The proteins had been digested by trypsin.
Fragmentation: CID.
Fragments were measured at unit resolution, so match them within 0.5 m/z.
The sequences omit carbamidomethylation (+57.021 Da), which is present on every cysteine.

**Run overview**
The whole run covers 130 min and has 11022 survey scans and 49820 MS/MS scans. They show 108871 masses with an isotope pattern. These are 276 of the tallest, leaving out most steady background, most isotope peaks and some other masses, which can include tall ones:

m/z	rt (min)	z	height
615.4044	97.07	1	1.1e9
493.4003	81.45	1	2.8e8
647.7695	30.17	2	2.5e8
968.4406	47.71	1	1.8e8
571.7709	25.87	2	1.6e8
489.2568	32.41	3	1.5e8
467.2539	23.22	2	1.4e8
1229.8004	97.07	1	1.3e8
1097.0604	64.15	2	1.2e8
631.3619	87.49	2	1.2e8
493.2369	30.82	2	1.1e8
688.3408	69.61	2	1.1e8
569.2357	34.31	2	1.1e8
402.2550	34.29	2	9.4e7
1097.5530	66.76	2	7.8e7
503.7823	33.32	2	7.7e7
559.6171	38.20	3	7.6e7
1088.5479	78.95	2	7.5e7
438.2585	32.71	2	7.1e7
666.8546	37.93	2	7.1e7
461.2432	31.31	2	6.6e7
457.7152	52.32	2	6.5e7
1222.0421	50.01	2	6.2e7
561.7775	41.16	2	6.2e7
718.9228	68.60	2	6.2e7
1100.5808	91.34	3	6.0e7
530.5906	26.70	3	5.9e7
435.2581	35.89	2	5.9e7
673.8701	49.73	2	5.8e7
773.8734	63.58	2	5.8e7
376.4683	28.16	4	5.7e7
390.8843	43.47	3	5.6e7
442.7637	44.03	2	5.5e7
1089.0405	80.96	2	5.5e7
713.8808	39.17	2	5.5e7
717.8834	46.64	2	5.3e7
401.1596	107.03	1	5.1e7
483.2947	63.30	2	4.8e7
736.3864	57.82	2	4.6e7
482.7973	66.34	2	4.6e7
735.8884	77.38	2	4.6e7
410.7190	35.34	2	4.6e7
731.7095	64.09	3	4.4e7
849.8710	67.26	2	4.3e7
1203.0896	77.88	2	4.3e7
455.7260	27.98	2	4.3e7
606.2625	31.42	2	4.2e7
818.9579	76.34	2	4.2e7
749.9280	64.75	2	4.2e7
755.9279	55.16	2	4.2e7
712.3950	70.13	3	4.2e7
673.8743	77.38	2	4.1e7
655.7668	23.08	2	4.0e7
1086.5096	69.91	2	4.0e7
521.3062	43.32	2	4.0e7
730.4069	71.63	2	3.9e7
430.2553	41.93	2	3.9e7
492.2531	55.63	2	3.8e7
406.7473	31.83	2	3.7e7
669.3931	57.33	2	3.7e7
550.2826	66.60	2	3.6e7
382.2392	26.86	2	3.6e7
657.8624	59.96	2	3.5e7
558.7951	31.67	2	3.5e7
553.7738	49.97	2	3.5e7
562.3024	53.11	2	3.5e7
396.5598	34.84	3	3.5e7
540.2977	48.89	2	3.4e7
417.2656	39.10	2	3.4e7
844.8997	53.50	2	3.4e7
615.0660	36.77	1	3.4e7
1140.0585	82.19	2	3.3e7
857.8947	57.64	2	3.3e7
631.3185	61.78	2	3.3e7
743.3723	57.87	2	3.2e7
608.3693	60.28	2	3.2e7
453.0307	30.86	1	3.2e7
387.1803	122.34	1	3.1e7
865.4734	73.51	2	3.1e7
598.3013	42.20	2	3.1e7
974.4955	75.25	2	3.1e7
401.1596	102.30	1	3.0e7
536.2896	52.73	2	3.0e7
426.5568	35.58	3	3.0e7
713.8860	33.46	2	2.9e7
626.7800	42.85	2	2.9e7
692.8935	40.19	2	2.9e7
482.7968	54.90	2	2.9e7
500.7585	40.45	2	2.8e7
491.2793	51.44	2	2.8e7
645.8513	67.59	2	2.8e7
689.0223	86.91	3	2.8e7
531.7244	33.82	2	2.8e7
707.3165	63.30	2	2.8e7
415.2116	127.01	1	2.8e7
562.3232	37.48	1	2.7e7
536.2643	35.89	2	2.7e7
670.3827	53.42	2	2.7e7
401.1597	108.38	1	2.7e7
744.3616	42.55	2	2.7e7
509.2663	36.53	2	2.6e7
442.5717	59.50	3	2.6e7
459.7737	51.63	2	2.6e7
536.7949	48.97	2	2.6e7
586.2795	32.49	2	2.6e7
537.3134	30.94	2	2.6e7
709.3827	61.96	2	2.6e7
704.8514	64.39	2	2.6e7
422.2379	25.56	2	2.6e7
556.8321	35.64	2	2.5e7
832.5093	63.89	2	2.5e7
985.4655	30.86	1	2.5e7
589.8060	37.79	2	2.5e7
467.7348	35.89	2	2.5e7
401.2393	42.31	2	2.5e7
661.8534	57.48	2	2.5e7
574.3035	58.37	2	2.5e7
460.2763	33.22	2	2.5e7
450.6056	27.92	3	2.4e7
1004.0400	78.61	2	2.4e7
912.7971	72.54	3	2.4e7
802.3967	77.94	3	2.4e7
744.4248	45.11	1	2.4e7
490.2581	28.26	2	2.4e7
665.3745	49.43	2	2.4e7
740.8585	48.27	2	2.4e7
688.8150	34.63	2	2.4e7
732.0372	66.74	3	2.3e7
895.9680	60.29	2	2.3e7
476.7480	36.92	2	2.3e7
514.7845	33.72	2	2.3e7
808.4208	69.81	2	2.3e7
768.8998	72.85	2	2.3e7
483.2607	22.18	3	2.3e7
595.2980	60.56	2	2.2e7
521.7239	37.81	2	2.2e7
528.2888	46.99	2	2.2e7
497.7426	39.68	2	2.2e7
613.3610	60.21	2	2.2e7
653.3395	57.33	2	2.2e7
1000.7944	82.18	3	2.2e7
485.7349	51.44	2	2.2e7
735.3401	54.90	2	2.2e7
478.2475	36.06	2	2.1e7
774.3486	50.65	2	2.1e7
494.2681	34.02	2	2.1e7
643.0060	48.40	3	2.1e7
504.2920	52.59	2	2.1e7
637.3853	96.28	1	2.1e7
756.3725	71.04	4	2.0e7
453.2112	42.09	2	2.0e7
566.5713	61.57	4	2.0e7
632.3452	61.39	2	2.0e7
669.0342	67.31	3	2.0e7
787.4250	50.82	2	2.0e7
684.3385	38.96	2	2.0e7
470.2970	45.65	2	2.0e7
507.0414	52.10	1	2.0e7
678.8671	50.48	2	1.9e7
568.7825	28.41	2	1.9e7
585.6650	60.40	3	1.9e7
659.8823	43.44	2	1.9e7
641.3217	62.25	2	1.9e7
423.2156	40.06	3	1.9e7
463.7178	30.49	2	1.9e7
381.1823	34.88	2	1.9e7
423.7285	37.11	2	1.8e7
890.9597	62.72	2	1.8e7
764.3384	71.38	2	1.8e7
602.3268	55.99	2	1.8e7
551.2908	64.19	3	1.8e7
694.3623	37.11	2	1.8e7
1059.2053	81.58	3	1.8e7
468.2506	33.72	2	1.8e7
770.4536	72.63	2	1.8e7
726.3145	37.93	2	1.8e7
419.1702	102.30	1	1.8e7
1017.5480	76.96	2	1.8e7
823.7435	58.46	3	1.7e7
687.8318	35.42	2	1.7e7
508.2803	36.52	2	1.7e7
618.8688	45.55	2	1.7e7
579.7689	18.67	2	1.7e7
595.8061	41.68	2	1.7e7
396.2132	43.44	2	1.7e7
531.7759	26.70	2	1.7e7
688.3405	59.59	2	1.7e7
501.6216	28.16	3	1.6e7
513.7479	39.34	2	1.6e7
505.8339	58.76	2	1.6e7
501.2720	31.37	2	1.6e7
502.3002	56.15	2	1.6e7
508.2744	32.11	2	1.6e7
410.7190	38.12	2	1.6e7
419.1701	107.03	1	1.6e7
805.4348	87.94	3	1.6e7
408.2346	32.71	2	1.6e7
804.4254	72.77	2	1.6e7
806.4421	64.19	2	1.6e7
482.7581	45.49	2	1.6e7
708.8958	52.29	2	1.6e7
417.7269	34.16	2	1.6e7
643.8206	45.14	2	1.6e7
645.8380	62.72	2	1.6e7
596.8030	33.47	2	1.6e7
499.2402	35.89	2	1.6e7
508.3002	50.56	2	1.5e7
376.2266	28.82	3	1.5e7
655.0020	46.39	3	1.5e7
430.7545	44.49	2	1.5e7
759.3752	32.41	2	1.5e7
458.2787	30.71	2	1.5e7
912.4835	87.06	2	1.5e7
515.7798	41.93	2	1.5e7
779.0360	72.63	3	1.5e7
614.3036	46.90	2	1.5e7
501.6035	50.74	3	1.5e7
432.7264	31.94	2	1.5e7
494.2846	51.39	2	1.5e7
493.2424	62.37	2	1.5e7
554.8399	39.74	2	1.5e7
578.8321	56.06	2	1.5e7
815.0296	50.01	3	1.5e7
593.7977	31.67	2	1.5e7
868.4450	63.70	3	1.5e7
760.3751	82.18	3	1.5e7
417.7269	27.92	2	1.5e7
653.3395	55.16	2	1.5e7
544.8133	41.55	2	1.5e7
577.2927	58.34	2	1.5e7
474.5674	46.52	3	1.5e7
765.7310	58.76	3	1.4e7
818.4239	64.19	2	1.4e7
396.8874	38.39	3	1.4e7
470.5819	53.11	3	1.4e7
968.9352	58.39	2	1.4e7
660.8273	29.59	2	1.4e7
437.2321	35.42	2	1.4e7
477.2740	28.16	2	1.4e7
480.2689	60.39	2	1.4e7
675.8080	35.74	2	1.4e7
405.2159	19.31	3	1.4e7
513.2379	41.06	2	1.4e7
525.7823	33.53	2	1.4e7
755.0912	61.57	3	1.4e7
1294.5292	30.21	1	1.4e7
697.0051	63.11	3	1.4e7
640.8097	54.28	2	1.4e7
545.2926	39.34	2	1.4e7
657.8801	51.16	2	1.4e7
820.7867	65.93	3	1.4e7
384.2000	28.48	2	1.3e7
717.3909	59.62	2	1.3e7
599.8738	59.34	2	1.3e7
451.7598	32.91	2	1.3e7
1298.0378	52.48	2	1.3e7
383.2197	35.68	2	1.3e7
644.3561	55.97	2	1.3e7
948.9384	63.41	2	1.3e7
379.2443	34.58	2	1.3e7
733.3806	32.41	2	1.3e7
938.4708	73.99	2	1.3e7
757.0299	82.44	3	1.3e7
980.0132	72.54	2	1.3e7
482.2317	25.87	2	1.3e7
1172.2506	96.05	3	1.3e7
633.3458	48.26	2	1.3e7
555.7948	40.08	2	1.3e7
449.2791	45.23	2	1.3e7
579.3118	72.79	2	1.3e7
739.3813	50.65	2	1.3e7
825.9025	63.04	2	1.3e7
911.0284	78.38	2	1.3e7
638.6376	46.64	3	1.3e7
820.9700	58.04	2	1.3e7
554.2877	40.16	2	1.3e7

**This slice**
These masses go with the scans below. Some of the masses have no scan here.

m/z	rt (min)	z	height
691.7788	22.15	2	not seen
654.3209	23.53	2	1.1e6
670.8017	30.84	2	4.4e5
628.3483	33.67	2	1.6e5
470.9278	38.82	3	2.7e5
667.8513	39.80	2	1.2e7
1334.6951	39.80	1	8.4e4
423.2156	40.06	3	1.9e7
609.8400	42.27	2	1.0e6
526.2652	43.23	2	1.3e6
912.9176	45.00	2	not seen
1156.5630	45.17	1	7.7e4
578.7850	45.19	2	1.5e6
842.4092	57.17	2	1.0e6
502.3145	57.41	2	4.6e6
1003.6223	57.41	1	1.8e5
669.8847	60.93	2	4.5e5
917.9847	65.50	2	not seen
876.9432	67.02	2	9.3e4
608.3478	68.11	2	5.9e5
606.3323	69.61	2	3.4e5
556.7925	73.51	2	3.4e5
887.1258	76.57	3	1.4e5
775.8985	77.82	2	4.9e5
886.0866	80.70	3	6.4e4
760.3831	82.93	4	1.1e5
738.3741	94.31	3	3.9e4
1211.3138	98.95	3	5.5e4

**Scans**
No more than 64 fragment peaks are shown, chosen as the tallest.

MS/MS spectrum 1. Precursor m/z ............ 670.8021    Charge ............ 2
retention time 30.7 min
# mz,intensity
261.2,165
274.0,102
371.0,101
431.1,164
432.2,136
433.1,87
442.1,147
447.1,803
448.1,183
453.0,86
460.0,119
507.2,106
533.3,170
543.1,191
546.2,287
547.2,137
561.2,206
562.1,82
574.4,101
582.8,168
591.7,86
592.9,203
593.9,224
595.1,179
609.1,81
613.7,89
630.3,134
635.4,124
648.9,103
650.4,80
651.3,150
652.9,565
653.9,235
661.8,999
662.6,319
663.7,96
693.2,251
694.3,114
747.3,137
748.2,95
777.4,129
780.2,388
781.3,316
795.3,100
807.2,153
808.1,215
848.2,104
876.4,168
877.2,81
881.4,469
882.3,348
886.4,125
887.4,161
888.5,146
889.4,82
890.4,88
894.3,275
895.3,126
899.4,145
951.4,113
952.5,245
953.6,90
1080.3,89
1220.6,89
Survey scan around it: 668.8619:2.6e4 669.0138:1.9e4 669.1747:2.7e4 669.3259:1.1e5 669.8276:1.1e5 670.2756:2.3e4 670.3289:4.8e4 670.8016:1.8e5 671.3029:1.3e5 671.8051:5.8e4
Peak labels: 261.2 is y2, 447.1 is y4, 546.2 is y5, 693.2 is y6, 780.2 is y7, 881.4 is y8, 952.5 is y9, 591.7 is y11²⁺, 274.0 is b3, 460.0 is b5, 561.2 is b6, 795.3 is b8, 894.3 is b9, 951.4 is b10, 1080.3 is b11, 371.0 is b4-H2O, 442.1 is b5-H2O, 543.1 is b6-H2O, 876.4 is b9-H2O, 661.8 is parent-H2O²⁺, 448.1 is y4 iso1, 547.2 is y5 iso1, 562.1 is b6 iso1, 694.3 is y6 iso1, 877.2 is b9-H2O iso1, 895.3 is b9 iso1, 953.6 is y9 iso1
Potential peptides:
1. SADDATSFVGENK 99%

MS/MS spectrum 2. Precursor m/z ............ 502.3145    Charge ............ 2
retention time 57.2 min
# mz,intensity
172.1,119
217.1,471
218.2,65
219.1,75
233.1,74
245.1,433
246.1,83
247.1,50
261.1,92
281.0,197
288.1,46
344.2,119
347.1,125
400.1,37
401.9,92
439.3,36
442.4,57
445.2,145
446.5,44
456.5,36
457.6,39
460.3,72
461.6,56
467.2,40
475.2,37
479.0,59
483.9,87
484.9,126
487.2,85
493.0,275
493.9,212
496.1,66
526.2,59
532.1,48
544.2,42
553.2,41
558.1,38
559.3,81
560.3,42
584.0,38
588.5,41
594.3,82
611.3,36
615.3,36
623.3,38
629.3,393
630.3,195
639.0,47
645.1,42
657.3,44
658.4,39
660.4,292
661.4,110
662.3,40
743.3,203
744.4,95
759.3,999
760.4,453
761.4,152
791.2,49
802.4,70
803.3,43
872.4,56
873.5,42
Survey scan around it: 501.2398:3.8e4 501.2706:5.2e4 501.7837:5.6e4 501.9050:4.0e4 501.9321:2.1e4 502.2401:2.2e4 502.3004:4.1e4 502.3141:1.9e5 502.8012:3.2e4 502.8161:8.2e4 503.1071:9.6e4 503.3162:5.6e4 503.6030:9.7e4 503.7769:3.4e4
Peak labels: 347.1 is y3, 460.3 is y4, 559.3 is y5, 660.4 is y6, 759.3 is y7, 245.1 is b2, 344.2 is b3, 445.2 is b4, 544.2 is b5, 657.3 is b6, 744.4 is b7, 526.2 is b5-H2O, 217.1 is a2, 629.3 is a6, 661.4 is y6 iso1, 760.4 is y7 iso1
Potential peptides:
1. MIVTVLSLK 99%

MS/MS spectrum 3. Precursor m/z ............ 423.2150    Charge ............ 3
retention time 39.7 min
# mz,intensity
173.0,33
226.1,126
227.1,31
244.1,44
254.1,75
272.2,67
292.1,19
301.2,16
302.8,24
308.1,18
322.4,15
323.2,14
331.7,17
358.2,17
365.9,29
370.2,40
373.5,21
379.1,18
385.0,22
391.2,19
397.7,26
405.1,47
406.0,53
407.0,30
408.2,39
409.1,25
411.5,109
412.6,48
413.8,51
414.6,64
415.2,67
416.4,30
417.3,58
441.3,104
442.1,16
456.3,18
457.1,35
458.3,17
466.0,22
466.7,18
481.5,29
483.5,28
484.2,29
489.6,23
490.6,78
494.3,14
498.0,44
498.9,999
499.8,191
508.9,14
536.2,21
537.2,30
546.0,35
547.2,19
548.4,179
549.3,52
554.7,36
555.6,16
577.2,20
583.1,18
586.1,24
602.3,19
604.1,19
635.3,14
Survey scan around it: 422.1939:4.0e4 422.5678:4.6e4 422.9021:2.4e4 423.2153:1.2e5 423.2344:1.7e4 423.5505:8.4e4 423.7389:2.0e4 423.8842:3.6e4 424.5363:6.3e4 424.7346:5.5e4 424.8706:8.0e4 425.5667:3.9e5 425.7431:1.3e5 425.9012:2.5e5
Peak labels: no ion series assigned
Potential peptides: not identified

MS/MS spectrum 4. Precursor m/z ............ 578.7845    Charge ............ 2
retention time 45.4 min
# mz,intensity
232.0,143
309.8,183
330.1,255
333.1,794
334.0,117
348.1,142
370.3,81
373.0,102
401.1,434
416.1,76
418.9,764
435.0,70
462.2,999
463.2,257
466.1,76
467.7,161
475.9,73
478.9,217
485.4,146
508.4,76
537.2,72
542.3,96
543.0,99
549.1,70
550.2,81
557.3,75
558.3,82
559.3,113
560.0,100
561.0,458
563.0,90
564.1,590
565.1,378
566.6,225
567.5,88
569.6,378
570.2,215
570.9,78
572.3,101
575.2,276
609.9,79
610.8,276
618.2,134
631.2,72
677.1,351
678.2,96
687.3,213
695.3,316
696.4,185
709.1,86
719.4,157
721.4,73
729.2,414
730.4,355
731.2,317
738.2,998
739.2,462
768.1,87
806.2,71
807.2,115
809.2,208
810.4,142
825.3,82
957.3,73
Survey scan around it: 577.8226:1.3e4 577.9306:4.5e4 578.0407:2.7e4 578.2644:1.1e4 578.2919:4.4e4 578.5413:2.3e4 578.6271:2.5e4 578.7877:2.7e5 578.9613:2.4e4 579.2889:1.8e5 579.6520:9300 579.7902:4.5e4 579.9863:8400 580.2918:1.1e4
Peak labels: 232.0 is y2, 333.1 is y3, 462.2 is y4, 575.2 is y5, 738.2 is y6, 809.2 is y7, 348.1 is b3, 418.9 is b4, 695.3 is b6, 557.3 is y5-H2O, 721.4 is y6-NH3, 330.1 is b3-H2O, 401.1 is b4-H2O, 564.1 is b5-H2O, 677.1 is b6-H2O, 806.2 is b7-H2O, 569.6 is parent-H2O²⁺, 463.2 is y4 iso1, 678.2 is b6-H2O iso1, 696.4 is b6 iso1, 739.2 is y6 iso1
Potential peptides:
1. EAFAYLETGR 99%

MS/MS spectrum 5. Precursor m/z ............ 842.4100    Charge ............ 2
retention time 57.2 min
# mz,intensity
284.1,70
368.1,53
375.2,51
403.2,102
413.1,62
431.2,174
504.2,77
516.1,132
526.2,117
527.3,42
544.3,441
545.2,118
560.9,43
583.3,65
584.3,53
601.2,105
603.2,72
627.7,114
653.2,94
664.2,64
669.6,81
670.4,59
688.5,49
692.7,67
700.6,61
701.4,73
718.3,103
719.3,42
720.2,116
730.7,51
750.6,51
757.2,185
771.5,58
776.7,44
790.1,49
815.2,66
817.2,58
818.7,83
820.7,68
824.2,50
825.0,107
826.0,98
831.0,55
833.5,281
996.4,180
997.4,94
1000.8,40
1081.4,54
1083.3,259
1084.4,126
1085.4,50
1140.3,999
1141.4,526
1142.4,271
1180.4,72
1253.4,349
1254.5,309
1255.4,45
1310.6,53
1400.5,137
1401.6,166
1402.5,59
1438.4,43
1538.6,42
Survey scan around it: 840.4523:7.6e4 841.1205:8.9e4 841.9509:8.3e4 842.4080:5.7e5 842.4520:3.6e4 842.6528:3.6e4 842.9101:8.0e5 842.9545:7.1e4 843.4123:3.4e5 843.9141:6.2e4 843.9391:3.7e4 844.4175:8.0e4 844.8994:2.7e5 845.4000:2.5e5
Peak labels: 375.2 is y3, 504.2 is y4, 603.2 is y5, 718.3 is y6, 996.4 is y8, 1083.3 is y9, 1140.3 is y10, 1253.4 is y11, 627.7 is y11²⁺, 1400.5 is y12, 750.6 is y13²⁺, 284.1 is b3, 431.2 is b4, 544.3 is b5, 601.2 is b6, 688.5 is b7, 1081.4 is b10, 1180.4 is b11, 1438.4 is b13, 815.2 is y7-H2O, 413.1 is b4-H2O, 526.2 is b5-H2O, 583.3 is b6-H2O, 670.4 is b7-H2O, 403.2 is a4, 516.1 is a5, 527.3 is b5-H2O iso1, 545.2 is b5 iso1, 719.3 is y6 iso1, 997.4 is y8 iso1, 1084.4 is y9 iso1, 1141.4 is y10 iso1, 1254.5 is y11 iso1
Potential peptides:
1. SPVFLGSYDDVEEVK 90%
2. SPVFLGSYDDVEDIK 5%
Another sequence also explains some of the peaks.

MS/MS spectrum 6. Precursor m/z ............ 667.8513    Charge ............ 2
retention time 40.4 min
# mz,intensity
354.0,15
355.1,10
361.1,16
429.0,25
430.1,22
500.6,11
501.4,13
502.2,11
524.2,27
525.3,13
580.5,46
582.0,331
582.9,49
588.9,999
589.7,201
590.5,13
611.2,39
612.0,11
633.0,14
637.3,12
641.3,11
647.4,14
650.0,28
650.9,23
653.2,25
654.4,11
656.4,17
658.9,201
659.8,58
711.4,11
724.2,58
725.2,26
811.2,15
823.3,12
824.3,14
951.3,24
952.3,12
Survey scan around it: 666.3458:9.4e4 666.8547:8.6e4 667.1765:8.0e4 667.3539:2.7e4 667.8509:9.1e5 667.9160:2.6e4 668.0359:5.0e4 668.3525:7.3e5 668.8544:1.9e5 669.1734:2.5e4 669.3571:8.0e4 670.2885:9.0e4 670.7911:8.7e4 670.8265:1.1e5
Peak labels: 524.2 is y4, 653.2 is y5, 724.2 is y6, 951.3 is y8, 588.9 is y10²⁺, 611.2 is b6, 658.9 is parent-H2O²⁺, 525.3 is y4 iso1, 612.0 is b6 iso1, 725.2 is y6 iso1, 952.3 is y8 iso1
Potential peptides:
1. ASPQQVAEYTLK 99%

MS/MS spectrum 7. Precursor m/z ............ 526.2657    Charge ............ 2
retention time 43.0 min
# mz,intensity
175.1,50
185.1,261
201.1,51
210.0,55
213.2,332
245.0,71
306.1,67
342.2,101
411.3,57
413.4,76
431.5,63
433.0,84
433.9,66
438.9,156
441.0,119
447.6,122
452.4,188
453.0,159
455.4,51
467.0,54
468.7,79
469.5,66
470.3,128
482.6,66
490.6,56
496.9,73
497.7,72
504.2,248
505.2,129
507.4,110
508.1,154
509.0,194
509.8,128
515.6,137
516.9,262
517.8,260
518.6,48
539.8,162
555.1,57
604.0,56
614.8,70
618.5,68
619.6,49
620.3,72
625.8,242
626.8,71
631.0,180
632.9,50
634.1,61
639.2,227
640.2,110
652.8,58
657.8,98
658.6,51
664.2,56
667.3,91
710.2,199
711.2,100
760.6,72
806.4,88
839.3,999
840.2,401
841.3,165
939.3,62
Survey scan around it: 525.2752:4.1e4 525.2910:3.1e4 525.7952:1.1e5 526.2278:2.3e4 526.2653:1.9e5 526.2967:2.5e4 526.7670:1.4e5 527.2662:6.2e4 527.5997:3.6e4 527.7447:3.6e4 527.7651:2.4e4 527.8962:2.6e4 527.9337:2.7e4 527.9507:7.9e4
Peak labels: 175.1 is y1, 306.1 is y2, 453.0 is y3, 639.2 is y5, 710.2 is y6, 839.3 is y7, 213.2 is b2, 342.2 is b3, 185.1 is a2, 640.2 is y5 iso1, 711.2 is y6 iso1, 840.2 is y7 iso1
Potential peptides:
1. IVEADAFMR 99%

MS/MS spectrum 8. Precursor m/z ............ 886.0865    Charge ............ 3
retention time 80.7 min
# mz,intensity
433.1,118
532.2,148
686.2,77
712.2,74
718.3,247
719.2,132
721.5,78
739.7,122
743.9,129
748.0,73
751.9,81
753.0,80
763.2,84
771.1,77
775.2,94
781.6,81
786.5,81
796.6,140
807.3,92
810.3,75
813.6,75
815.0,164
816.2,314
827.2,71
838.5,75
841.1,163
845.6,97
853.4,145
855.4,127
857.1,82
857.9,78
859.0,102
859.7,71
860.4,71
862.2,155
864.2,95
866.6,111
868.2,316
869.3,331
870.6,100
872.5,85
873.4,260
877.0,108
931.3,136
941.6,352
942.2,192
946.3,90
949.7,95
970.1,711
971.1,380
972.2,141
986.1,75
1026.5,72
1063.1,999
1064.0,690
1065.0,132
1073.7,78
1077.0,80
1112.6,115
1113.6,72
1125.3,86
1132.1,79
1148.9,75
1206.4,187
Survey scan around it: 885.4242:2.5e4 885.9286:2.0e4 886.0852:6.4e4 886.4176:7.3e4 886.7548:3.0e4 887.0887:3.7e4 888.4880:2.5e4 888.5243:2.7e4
Peak labels: 815.0 is y14²⁺, 970.1 is y18²⁺, 1063.1 is y19²⁺, 1112.6 is y20²⁺, 433.1 is b4, 532.2 is b5, 718.3 is b6, 872.5 is b8, 855.4 is b15²⁺, 775.2 is y7 or b7, 941.6 is y17²⁺ or b17²⁺, 719.2 is b6 iso1
Potential peptides:
1. FVDAVWGPVGSFNWFATHGTSMSR 90%

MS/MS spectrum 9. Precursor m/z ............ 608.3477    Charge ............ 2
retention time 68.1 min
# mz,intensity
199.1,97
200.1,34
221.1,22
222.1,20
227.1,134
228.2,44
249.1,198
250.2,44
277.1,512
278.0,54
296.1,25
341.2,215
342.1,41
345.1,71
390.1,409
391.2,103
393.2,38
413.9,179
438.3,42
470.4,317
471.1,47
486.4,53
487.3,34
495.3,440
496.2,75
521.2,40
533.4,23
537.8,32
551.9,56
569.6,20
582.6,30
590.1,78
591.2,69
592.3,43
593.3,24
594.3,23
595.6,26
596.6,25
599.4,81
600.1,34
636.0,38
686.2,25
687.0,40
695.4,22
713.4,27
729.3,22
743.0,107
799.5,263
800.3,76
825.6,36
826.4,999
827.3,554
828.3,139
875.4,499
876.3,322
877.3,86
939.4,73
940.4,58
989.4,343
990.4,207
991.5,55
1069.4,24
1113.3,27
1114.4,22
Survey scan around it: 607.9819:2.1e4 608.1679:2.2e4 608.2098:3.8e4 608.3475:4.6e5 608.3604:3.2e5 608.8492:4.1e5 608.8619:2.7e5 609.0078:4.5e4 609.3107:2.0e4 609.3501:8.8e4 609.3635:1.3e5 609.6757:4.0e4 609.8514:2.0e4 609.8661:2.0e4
Peak labels: 393.2 is y3, 521.2 is y4, 390.1 is y6²⁺, 875.4 is y7, 989.4 is y8, 495.3 is y8²⁺, 551.9 is y9²⁺, 227.1 is b2, 341.2 is b3, 695.4 is b6, 1069.4 is b9, 199.1 is a2, 599.4 is parent-H2O²⁺, 876.3 is y7 iso1, 990.4 is y8 iso1
Potential peptides:
1. ILNPWAQFVK 99%

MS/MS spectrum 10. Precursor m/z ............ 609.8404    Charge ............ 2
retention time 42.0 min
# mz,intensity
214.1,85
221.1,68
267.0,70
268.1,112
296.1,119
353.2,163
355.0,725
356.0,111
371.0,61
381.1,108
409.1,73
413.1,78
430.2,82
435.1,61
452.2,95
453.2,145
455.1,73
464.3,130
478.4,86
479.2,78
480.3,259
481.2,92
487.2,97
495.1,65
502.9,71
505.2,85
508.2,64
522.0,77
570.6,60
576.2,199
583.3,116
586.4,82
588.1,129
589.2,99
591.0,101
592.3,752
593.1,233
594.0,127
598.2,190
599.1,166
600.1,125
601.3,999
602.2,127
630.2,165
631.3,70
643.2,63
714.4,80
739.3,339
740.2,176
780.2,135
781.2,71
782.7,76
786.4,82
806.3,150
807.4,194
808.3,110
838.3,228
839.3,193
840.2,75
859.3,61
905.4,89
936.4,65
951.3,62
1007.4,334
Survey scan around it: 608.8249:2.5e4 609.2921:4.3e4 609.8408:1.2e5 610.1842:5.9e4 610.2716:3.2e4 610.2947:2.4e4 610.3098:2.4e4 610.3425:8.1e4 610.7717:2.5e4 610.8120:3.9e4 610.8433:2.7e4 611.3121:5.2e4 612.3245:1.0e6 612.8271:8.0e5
Peak labels: 505.2 is y5, 576.2 is y6, 739.3 is y7, 838.3 is y8, 951.3 is y9, 268.1 is b3, 381.1 is b4, 480.3 is b5, 643.2 is b6, 714.4 is b7, 487.2 is y5-H2O, 353.2 is a4, 452.2 is a5, 481.2 is b5 iso1, 740.2 is y7 iso1
Potential peptides:
1. GPLIVYATEGAK 90%

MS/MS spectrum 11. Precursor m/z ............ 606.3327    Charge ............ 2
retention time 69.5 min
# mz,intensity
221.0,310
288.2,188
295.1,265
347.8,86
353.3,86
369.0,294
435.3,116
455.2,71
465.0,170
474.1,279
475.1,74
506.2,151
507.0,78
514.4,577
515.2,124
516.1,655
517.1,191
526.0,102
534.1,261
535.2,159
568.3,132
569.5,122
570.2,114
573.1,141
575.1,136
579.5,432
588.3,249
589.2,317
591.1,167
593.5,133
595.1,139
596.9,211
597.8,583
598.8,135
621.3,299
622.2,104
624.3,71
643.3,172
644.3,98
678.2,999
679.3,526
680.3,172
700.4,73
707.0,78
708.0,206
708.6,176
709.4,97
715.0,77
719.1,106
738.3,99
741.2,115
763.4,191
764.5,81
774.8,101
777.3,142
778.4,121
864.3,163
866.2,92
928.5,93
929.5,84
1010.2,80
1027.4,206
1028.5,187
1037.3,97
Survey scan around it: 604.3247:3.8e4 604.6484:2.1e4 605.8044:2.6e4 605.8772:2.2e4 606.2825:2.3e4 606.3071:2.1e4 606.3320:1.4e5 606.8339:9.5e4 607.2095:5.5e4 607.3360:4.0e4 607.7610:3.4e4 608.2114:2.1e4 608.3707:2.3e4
Peak labels: 288.2 is y2, 474.1 is y3, 621.3 is y4, 678.2 is y5, 777.3 is y6, 864.3 is y7, 1027.4 is y8, 514.4 is y8²⁺, 534.1 is b5, 738.3 is b7, 516.1 is b5-H2O, 475.1 is y3 iso1, 517.1 is b5-H2O iso1, 622.2 is y4 iso1, 679.3 is y5 iso1
Potential peptides:
1. AIYSVGFWIR 99%

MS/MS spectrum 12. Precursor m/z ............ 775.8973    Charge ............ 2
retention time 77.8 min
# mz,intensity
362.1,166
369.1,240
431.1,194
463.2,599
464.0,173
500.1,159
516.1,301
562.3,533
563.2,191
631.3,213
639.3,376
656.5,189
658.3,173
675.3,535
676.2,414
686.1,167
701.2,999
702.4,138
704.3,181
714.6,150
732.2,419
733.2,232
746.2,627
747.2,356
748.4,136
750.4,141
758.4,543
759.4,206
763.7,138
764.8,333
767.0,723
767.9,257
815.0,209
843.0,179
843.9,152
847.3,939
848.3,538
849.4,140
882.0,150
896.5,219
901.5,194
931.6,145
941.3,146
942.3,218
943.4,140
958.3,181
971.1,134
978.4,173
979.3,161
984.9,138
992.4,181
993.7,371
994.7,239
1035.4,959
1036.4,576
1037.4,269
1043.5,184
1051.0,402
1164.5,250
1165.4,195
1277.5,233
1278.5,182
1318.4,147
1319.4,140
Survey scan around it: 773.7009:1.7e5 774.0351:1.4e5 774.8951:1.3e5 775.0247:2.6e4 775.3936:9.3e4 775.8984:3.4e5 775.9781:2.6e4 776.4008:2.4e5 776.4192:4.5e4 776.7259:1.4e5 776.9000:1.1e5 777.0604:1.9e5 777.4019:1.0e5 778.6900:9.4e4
Peak labels: 362.1 is y4, 463.2 is y5, 562.3 is y6, 675.3 is y7, 746.2 is y8, 847.3 is y9, 978.4 is y10, 1035.4 is y11, 1164.5 is y12, 1277.5 is y13, 639.3 is y13²⁺, 516.1 is b4, 704.3 is b6, 658.3 is y7-NH3, 369.1 is b3-H2O, 686.1 is b6-H2O, 767.0 is parent-H2O²⁺, 464.0 is y5 iso1, 563.2 is y6 iso1, 747.2 is y8 iso1, 848.3 is y9 iso1, 1036.4 is y11 iso1, 1165.4 is y12 iso1, 1278.5 is y13 iso1
Potential peptides:
1. WSLEGMTALVTGGTK 99%

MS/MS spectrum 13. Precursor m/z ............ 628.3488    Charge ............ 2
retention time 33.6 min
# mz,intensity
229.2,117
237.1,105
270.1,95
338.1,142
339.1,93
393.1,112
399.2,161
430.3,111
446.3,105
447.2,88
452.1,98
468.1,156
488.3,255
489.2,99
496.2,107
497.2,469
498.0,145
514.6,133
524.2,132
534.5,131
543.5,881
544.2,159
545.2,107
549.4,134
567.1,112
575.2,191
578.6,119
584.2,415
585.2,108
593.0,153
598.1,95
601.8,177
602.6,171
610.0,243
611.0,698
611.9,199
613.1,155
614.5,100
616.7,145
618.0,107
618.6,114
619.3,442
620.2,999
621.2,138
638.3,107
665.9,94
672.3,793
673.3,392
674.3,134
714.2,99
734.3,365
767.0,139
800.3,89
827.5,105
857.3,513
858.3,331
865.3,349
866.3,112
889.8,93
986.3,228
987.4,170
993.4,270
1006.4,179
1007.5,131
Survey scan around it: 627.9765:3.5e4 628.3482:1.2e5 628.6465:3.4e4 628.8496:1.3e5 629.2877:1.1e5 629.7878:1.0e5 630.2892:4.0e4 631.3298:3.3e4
Peak labels: 446.3 is y4, 575.2 is y5, 672.3 is y6, 800.3 is y7, 857.3 is y8, 986.3 is y9, 543.5 is y10²⁺, 270.1 is b3, 399.2 is b4, 584.2 is b6, 993.4 is b10-NH3, 619.3 is parent-H2O²⁺, 620.2 is parent-NH3²⁺, 585.2 is b6 iso1, 673.3 is y6 iso1, 858.3 is y8 iso1, 987.4 is y9 iso1
Potential peptides:
1. VAVEGQPESIVK 99%

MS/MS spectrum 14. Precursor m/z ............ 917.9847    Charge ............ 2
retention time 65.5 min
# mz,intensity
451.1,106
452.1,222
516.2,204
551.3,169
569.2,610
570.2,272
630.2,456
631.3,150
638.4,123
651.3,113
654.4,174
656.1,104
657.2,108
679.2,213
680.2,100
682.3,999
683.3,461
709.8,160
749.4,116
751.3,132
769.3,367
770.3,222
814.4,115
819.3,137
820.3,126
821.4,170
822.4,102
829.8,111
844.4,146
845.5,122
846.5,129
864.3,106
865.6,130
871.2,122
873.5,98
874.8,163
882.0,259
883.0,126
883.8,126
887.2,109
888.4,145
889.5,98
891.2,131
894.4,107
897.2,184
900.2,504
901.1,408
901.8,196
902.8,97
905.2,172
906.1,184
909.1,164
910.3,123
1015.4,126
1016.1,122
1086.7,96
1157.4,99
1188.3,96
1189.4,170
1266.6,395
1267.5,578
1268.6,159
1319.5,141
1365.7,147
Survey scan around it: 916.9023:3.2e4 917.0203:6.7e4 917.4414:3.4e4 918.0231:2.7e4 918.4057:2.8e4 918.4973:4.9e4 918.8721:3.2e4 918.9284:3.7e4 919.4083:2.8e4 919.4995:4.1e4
Peak labels: 516.2 is y5, 679.2 is y6, 1266.6 is y11, 1365.7 is y12, 569.2 is b6, 888.4 is y8-NH3, 452.1 is b5-H2O, 551.3 is b6-H2O, 909.1 is parent-H2O²⁺, 570.2 is b6 iso1, 680.2 is y6 iso1, 889.5 is y8-NH3 iso1
Potential peptides:
1. SGPVEVPYTLLYPNASK 45%

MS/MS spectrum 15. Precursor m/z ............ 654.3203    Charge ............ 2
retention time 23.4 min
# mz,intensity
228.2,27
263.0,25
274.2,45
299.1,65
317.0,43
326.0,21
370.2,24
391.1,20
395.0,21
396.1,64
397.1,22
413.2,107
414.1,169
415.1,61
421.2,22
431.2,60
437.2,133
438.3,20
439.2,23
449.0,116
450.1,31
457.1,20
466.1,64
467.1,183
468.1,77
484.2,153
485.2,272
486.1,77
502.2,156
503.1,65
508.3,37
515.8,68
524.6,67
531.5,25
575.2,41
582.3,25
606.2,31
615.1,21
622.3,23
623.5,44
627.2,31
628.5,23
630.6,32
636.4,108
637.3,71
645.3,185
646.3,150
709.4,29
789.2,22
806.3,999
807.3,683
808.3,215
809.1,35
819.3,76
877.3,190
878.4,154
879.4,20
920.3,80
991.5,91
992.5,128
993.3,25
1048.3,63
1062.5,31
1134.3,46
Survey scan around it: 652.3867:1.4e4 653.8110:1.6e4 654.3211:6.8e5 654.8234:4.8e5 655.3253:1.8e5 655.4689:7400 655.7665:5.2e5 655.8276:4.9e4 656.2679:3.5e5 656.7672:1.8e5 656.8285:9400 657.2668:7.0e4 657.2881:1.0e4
Peak labels: 274.2 is y2, 437.2 is y3, 508.3 is y4, 622.3 is y5, 709.4 is y6, 806.3 is y7, 877.3 is y8, 439.2 is y8²⁺, 991.5 is y9, 1062.5 is y10, 575.2 is y11²⁺, 317.0 is b4, 431.2 is b5, 502.2 is b6, 228.2 is b3-H2O, 299.1 is b4-H2O, 413.2 is b5-H2O, 414.1 is b5-NH3, 484.2 is b6-H2O, 485.2 is b6-NH3, 582.3 is b7-NH3, 645.3 is parent-H2O²⁺, 415.1 is b5-NH3 iso1, 438.3 is y3 iso1, 486.1 is b6-NH3 iso1, 503.1 is b6 iso1
Potential peptides:
1. TGSANAPSNAYVR 99%

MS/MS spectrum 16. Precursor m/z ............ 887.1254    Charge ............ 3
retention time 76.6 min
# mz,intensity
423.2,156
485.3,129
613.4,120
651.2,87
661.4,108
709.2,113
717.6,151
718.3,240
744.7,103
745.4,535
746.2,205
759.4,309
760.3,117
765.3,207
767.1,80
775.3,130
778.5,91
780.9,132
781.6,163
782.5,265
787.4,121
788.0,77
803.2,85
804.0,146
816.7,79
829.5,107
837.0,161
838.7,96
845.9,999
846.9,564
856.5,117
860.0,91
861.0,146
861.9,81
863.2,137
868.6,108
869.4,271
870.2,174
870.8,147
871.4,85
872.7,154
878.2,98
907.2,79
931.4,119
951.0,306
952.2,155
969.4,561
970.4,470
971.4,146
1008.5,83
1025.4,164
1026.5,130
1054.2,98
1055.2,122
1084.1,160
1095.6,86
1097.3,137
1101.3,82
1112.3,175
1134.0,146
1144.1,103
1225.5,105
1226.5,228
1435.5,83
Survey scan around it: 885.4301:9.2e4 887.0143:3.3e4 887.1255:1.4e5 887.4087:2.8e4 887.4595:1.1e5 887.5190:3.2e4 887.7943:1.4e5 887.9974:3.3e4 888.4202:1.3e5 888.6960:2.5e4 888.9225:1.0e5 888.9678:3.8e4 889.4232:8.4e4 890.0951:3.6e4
Peak labels: 759.4 is y7, 969.4 is y9, 485.3 is y9²⁺, 1225.5 is y11, 613.4 is y11²⁺, 775.3 is y14²⁺, 804.0 is y15²⁺, 907.2 is b8, 1054.2 is b9, 845.9 is b15²⁺, 951.0 is b17²⁺, 837.0 is b15-H2O²⁺, 760.3 is y7 iso1
Potential peptides:
1. HGN[Deamidated]GQPEWFGPLIQQPLPSTVLSR 80%
2. HGNGQ[Deamidated]PEWFGPLIQQPLPSTVLSR 5%
Too few site-determining ions to place the modification firmly.

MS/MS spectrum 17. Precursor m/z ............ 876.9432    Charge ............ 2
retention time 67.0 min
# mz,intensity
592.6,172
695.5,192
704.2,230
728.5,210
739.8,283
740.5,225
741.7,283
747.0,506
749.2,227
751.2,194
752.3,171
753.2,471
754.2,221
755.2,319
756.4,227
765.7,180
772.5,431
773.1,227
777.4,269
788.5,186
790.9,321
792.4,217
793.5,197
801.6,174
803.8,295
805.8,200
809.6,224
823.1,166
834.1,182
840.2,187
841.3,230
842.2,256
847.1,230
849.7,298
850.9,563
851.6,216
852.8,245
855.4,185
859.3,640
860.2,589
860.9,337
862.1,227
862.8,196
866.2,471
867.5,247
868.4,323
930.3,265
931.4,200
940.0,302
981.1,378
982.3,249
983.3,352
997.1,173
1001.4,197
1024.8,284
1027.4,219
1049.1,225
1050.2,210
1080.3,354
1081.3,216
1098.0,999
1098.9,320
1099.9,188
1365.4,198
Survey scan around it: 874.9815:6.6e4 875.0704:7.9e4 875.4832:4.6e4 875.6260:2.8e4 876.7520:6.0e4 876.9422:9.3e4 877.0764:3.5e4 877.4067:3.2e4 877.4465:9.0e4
Peak labels: 753.2 is y6, 866.2 is y7, 981.1 is y8, 1080.3 is y9, 747.0 is y13²⁺, 772.5 is b7, 1081.3 is y9 iso1
Potential peptides:
1. FLQGNLVDLSFNEEK 70%

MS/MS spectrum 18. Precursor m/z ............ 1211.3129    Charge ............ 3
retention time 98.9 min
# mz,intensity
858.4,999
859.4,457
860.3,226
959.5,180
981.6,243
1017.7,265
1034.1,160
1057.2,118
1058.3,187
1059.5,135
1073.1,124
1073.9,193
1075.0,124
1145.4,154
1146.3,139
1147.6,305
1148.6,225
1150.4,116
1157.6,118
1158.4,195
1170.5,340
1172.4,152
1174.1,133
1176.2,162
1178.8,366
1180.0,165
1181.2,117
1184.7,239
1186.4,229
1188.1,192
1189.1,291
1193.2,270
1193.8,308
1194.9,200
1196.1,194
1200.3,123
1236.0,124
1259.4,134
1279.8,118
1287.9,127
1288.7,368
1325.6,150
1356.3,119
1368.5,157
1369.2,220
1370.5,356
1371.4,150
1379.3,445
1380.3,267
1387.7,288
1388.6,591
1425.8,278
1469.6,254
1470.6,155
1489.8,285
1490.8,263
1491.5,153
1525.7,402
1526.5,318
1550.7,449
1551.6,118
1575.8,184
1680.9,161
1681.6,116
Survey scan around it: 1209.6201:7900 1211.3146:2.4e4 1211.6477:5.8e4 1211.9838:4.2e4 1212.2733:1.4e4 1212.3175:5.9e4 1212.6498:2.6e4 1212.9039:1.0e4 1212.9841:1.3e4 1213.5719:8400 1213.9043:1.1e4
Peak labels: 858.4 is y8, 1469.6 is y14, 1017.7 is y19²⁺, 1147.6 is y21²⁺, 1368.5 is y25²⁺, 1489.8 is y27²⁺, 1525.7 is y28²⁺, 981.6 is b18²⁺, 1287.9 is b24²⁺, 1387.7 is b26²⁺, 859.4 is y8 iso1, 1470.6 is y14 iso1
Potential peptides:
1. GLIEAVAENCPLAFIHIISNPLNSTVPIAAEVMK 90%

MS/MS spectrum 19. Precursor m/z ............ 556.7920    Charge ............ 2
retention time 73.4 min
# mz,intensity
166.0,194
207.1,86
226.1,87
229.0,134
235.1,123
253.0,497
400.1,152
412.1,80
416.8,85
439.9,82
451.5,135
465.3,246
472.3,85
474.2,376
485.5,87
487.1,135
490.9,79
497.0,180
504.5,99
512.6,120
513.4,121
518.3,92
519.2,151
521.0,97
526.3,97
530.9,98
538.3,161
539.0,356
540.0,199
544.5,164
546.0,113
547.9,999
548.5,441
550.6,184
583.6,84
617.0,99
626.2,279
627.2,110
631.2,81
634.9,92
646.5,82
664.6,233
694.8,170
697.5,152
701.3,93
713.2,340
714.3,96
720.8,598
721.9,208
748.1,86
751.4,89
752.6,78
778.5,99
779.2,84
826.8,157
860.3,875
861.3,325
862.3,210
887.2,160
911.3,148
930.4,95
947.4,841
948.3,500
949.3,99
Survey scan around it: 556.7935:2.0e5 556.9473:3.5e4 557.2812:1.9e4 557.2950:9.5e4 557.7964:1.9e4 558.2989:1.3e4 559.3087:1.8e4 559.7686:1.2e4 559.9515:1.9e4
Peak labels: 166.0 is y1, 253.0 is y2, 400.1 is y3, 487.1 is y4, 701.3 is y6, 887.2 is y7, 226.1 is b2, 412.1 is b3, 626.2 is b5, 713.2 is b6, 860.3 is b7, 947.4 is b8, 474.2 is b8²⁺, 547.9 is parent-H2O²⁺, 548.5 is parent-NH3²⁺, 627.2 is b5 iso1, 714.3 is b6 iso1, 861.3 is b7 iso1, 948.3 is b8 iso1
Potential peptides:
1. KPWTLSFSF 99%

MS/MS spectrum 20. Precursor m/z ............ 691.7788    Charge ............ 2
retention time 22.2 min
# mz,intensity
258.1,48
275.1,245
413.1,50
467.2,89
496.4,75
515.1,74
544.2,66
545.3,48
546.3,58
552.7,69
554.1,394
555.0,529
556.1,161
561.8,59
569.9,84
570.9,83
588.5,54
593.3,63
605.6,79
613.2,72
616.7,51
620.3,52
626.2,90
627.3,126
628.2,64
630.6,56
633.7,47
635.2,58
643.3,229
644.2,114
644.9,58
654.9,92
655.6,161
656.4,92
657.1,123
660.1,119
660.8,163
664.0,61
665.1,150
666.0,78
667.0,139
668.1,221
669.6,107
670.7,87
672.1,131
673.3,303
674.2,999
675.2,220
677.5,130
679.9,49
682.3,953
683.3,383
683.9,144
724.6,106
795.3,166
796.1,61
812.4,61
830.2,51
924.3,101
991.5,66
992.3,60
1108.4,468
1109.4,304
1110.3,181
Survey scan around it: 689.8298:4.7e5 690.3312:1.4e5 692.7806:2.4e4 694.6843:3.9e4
Peak labels: 467.2 is y3, 554.1 is y4, 795.3 is y6, 924.3 is y7, 1108.4 is y9, 555.0 is y9²⁺, 275.1 is b2, 258.1 is b2-NH3, 812.4 is b7-NH3, 682.3 is parent-H2O²⁺, 1109.4 is y9 iso1
Potential peptides:
1. CNPSEQISCCK 99%

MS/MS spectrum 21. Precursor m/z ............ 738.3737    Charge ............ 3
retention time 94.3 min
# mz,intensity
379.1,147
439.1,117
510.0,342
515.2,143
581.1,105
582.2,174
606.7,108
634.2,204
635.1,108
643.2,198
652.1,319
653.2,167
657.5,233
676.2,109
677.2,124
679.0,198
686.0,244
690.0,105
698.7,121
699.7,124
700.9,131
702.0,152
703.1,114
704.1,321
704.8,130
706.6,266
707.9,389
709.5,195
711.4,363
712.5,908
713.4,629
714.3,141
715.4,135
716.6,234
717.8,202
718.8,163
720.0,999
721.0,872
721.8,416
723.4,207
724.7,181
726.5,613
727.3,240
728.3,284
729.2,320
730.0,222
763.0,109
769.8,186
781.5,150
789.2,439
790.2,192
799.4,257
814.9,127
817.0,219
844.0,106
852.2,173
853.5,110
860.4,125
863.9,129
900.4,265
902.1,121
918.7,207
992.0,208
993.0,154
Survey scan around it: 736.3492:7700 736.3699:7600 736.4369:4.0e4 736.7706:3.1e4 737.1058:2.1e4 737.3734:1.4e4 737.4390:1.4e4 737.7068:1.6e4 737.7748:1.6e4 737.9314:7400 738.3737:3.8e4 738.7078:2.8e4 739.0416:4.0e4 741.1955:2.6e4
Peak labels: 379.1 is y3, 510.0 is y4, 581.1 is y5, 652.1 is y6, 799.4 is y7, 900.4 is y8, 712.5 is y13²⁺, 676.2 is b6, 789.2 is b7, 657.5 is b12²⁺, 707.9 is b13²⁺, 781.5 is b14²⁺, 852.2 is b16²⁺, 634.2 is y6-H2O, 817.0 is b15²⁺ or y15-H2O²⁺, 635.1 is y6-H2O iso1, 653.2 is y6 iso1, 790.2 is b7 iso1
Potential peptides:
1. DKDGFLLPADLQTFAAMFGR 90%

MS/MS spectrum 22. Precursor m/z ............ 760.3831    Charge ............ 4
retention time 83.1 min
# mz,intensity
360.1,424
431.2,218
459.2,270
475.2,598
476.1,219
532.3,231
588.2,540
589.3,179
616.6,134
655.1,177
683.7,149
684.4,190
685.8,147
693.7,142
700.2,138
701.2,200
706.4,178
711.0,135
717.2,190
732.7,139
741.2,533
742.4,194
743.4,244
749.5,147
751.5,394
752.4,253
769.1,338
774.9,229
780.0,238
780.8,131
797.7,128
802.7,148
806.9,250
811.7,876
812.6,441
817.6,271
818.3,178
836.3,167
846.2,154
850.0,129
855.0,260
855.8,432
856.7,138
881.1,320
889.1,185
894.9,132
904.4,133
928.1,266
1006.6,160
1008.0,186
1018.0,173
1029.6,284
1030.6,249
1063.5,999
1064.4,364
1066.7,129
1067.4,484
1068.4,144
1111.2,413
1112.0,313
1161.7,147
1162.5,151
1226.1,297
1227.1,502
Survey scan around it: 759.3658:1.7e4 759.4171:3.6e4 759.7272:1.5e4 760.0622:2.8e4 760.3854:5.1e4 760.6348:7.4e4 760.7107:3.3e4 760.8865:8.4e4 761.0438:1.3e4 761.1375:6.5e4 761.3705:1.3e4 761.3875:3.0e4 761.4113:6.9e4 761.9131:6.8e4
Peak labels: 360.1 is y3, 475.2 is y4, 588.2 is y5, 717.2 is y6, 684.4 is y11²⁺, 797.7 is y13²⁺, 855.0 is y14²⁺, 904.4 is y15²⁺, 1006.6 is y17²⁺, 1063.5 is y18²⁺, 700.2 is b6, 780.0 is b14²⁺, 836.3 is b15²⁺, 1029.6 is b18²⁺, 1111.2 is b19²⁺, 1226.1 is b21²⁺, 855.8 is b22³⁺, 1067.4 is b10-NH3, 741.2 is b19³⁺ or y12²⁺, 476.1 is y4 iso1, 589.3 is y5 iso1, 1068.4 is b10-NH3 iso1
Potential peptides:
1. LEGERDITLGFVDLLRDDYTEIDANR 99%

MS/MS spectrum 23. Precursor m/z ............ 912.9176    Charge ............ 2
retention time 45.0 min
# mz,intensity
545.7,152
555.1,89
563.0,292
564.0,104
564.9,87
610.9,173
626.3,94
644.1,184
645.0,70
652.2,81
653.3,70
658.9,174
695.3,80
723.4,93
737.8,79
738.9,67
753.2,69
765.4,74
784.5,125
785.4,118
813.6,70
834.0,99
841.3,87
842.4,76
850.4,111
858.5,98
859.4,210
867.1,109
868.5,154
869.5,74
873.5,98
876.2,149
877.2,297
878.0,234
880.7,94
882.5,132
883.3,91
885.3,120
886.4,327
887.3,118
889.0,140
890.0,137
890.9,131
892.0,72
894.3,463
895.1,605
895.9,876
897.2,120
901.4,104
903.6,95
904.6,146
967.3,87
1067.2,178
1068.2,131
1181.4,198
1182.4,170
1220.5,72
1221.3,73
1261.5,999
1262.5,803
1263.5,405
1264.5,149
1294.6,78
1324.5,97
Peak labels: 652.2 is y6, 753.2 is y7, 850.4 is y8, 1067.2 is y10, 1181.4 is y11, 1294.6 is y12, 877.2 is y16²⁺, 644.1 is b6, 695.3 is y13-H2O²⁺, 903.6 is parent-H2O²⁺, 645.0 is b6 iso1, 1068.2 is y10 iso1, 1182.4 is y11 iso1
Potential peptides:
1. ASVCLLNCGPTGSETMK 99%

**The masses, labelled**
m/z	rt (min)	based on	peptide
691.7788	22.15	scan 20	CNPSEQISCCK
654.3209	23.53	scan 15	TGSANAPSNAYVR
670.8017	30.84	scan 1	SADDATSFVGENK
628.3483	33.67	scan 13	VAVEGQPESIVK
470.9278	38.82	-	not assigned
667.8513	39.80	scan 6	ASPQQVAEYTLK
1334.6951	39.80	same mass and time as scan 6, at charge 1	ASPQQVAEYTLK
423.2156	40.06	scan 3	not assigned
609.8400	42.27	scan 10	GPLIVYATEGAK
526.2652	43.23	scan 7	IVEADAFMR
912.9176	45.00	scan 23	ASVCLLNCGPTGSETMK
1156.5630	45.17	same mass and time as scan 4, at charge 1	EAFAYLETGR
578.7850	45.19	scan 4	EAFAYLETGR
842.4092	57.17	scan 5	SPVFLGSYDDVEEVK
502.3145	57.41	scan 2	MIVTVLSLK
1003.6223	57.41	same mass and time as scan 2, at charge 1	MIVTVLSLK
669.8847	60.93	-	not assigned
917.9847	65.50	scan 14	SGPVEVPYTLLYPNASK (only a guess)
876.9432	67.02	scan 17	FLQGNLVDLSFNEEK (uncertain)
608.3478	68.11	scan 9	ILNPWAQFVK
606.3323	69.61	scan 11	AIYSVGFWIR
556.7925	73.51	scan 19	KPWTLSFSF
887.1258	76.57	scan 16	HGN[Deamidated]GQPEWFGPLIQQPLPSTVLSR (site uncertain)
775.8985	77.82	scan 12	WSLEGMTALVTGGTK
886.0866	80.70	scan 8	FVDAVWGPVGSFNWFATHGTSMSR
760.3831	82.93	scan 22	LEGERDITLGFVDLLRDDYTEIDANR
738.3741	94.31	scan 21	DKDGFLLPADLQTFAAMFGR
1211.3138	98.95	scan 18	GLIEAVAENCPLAFIHIISNPLNSTVPIAAEVMK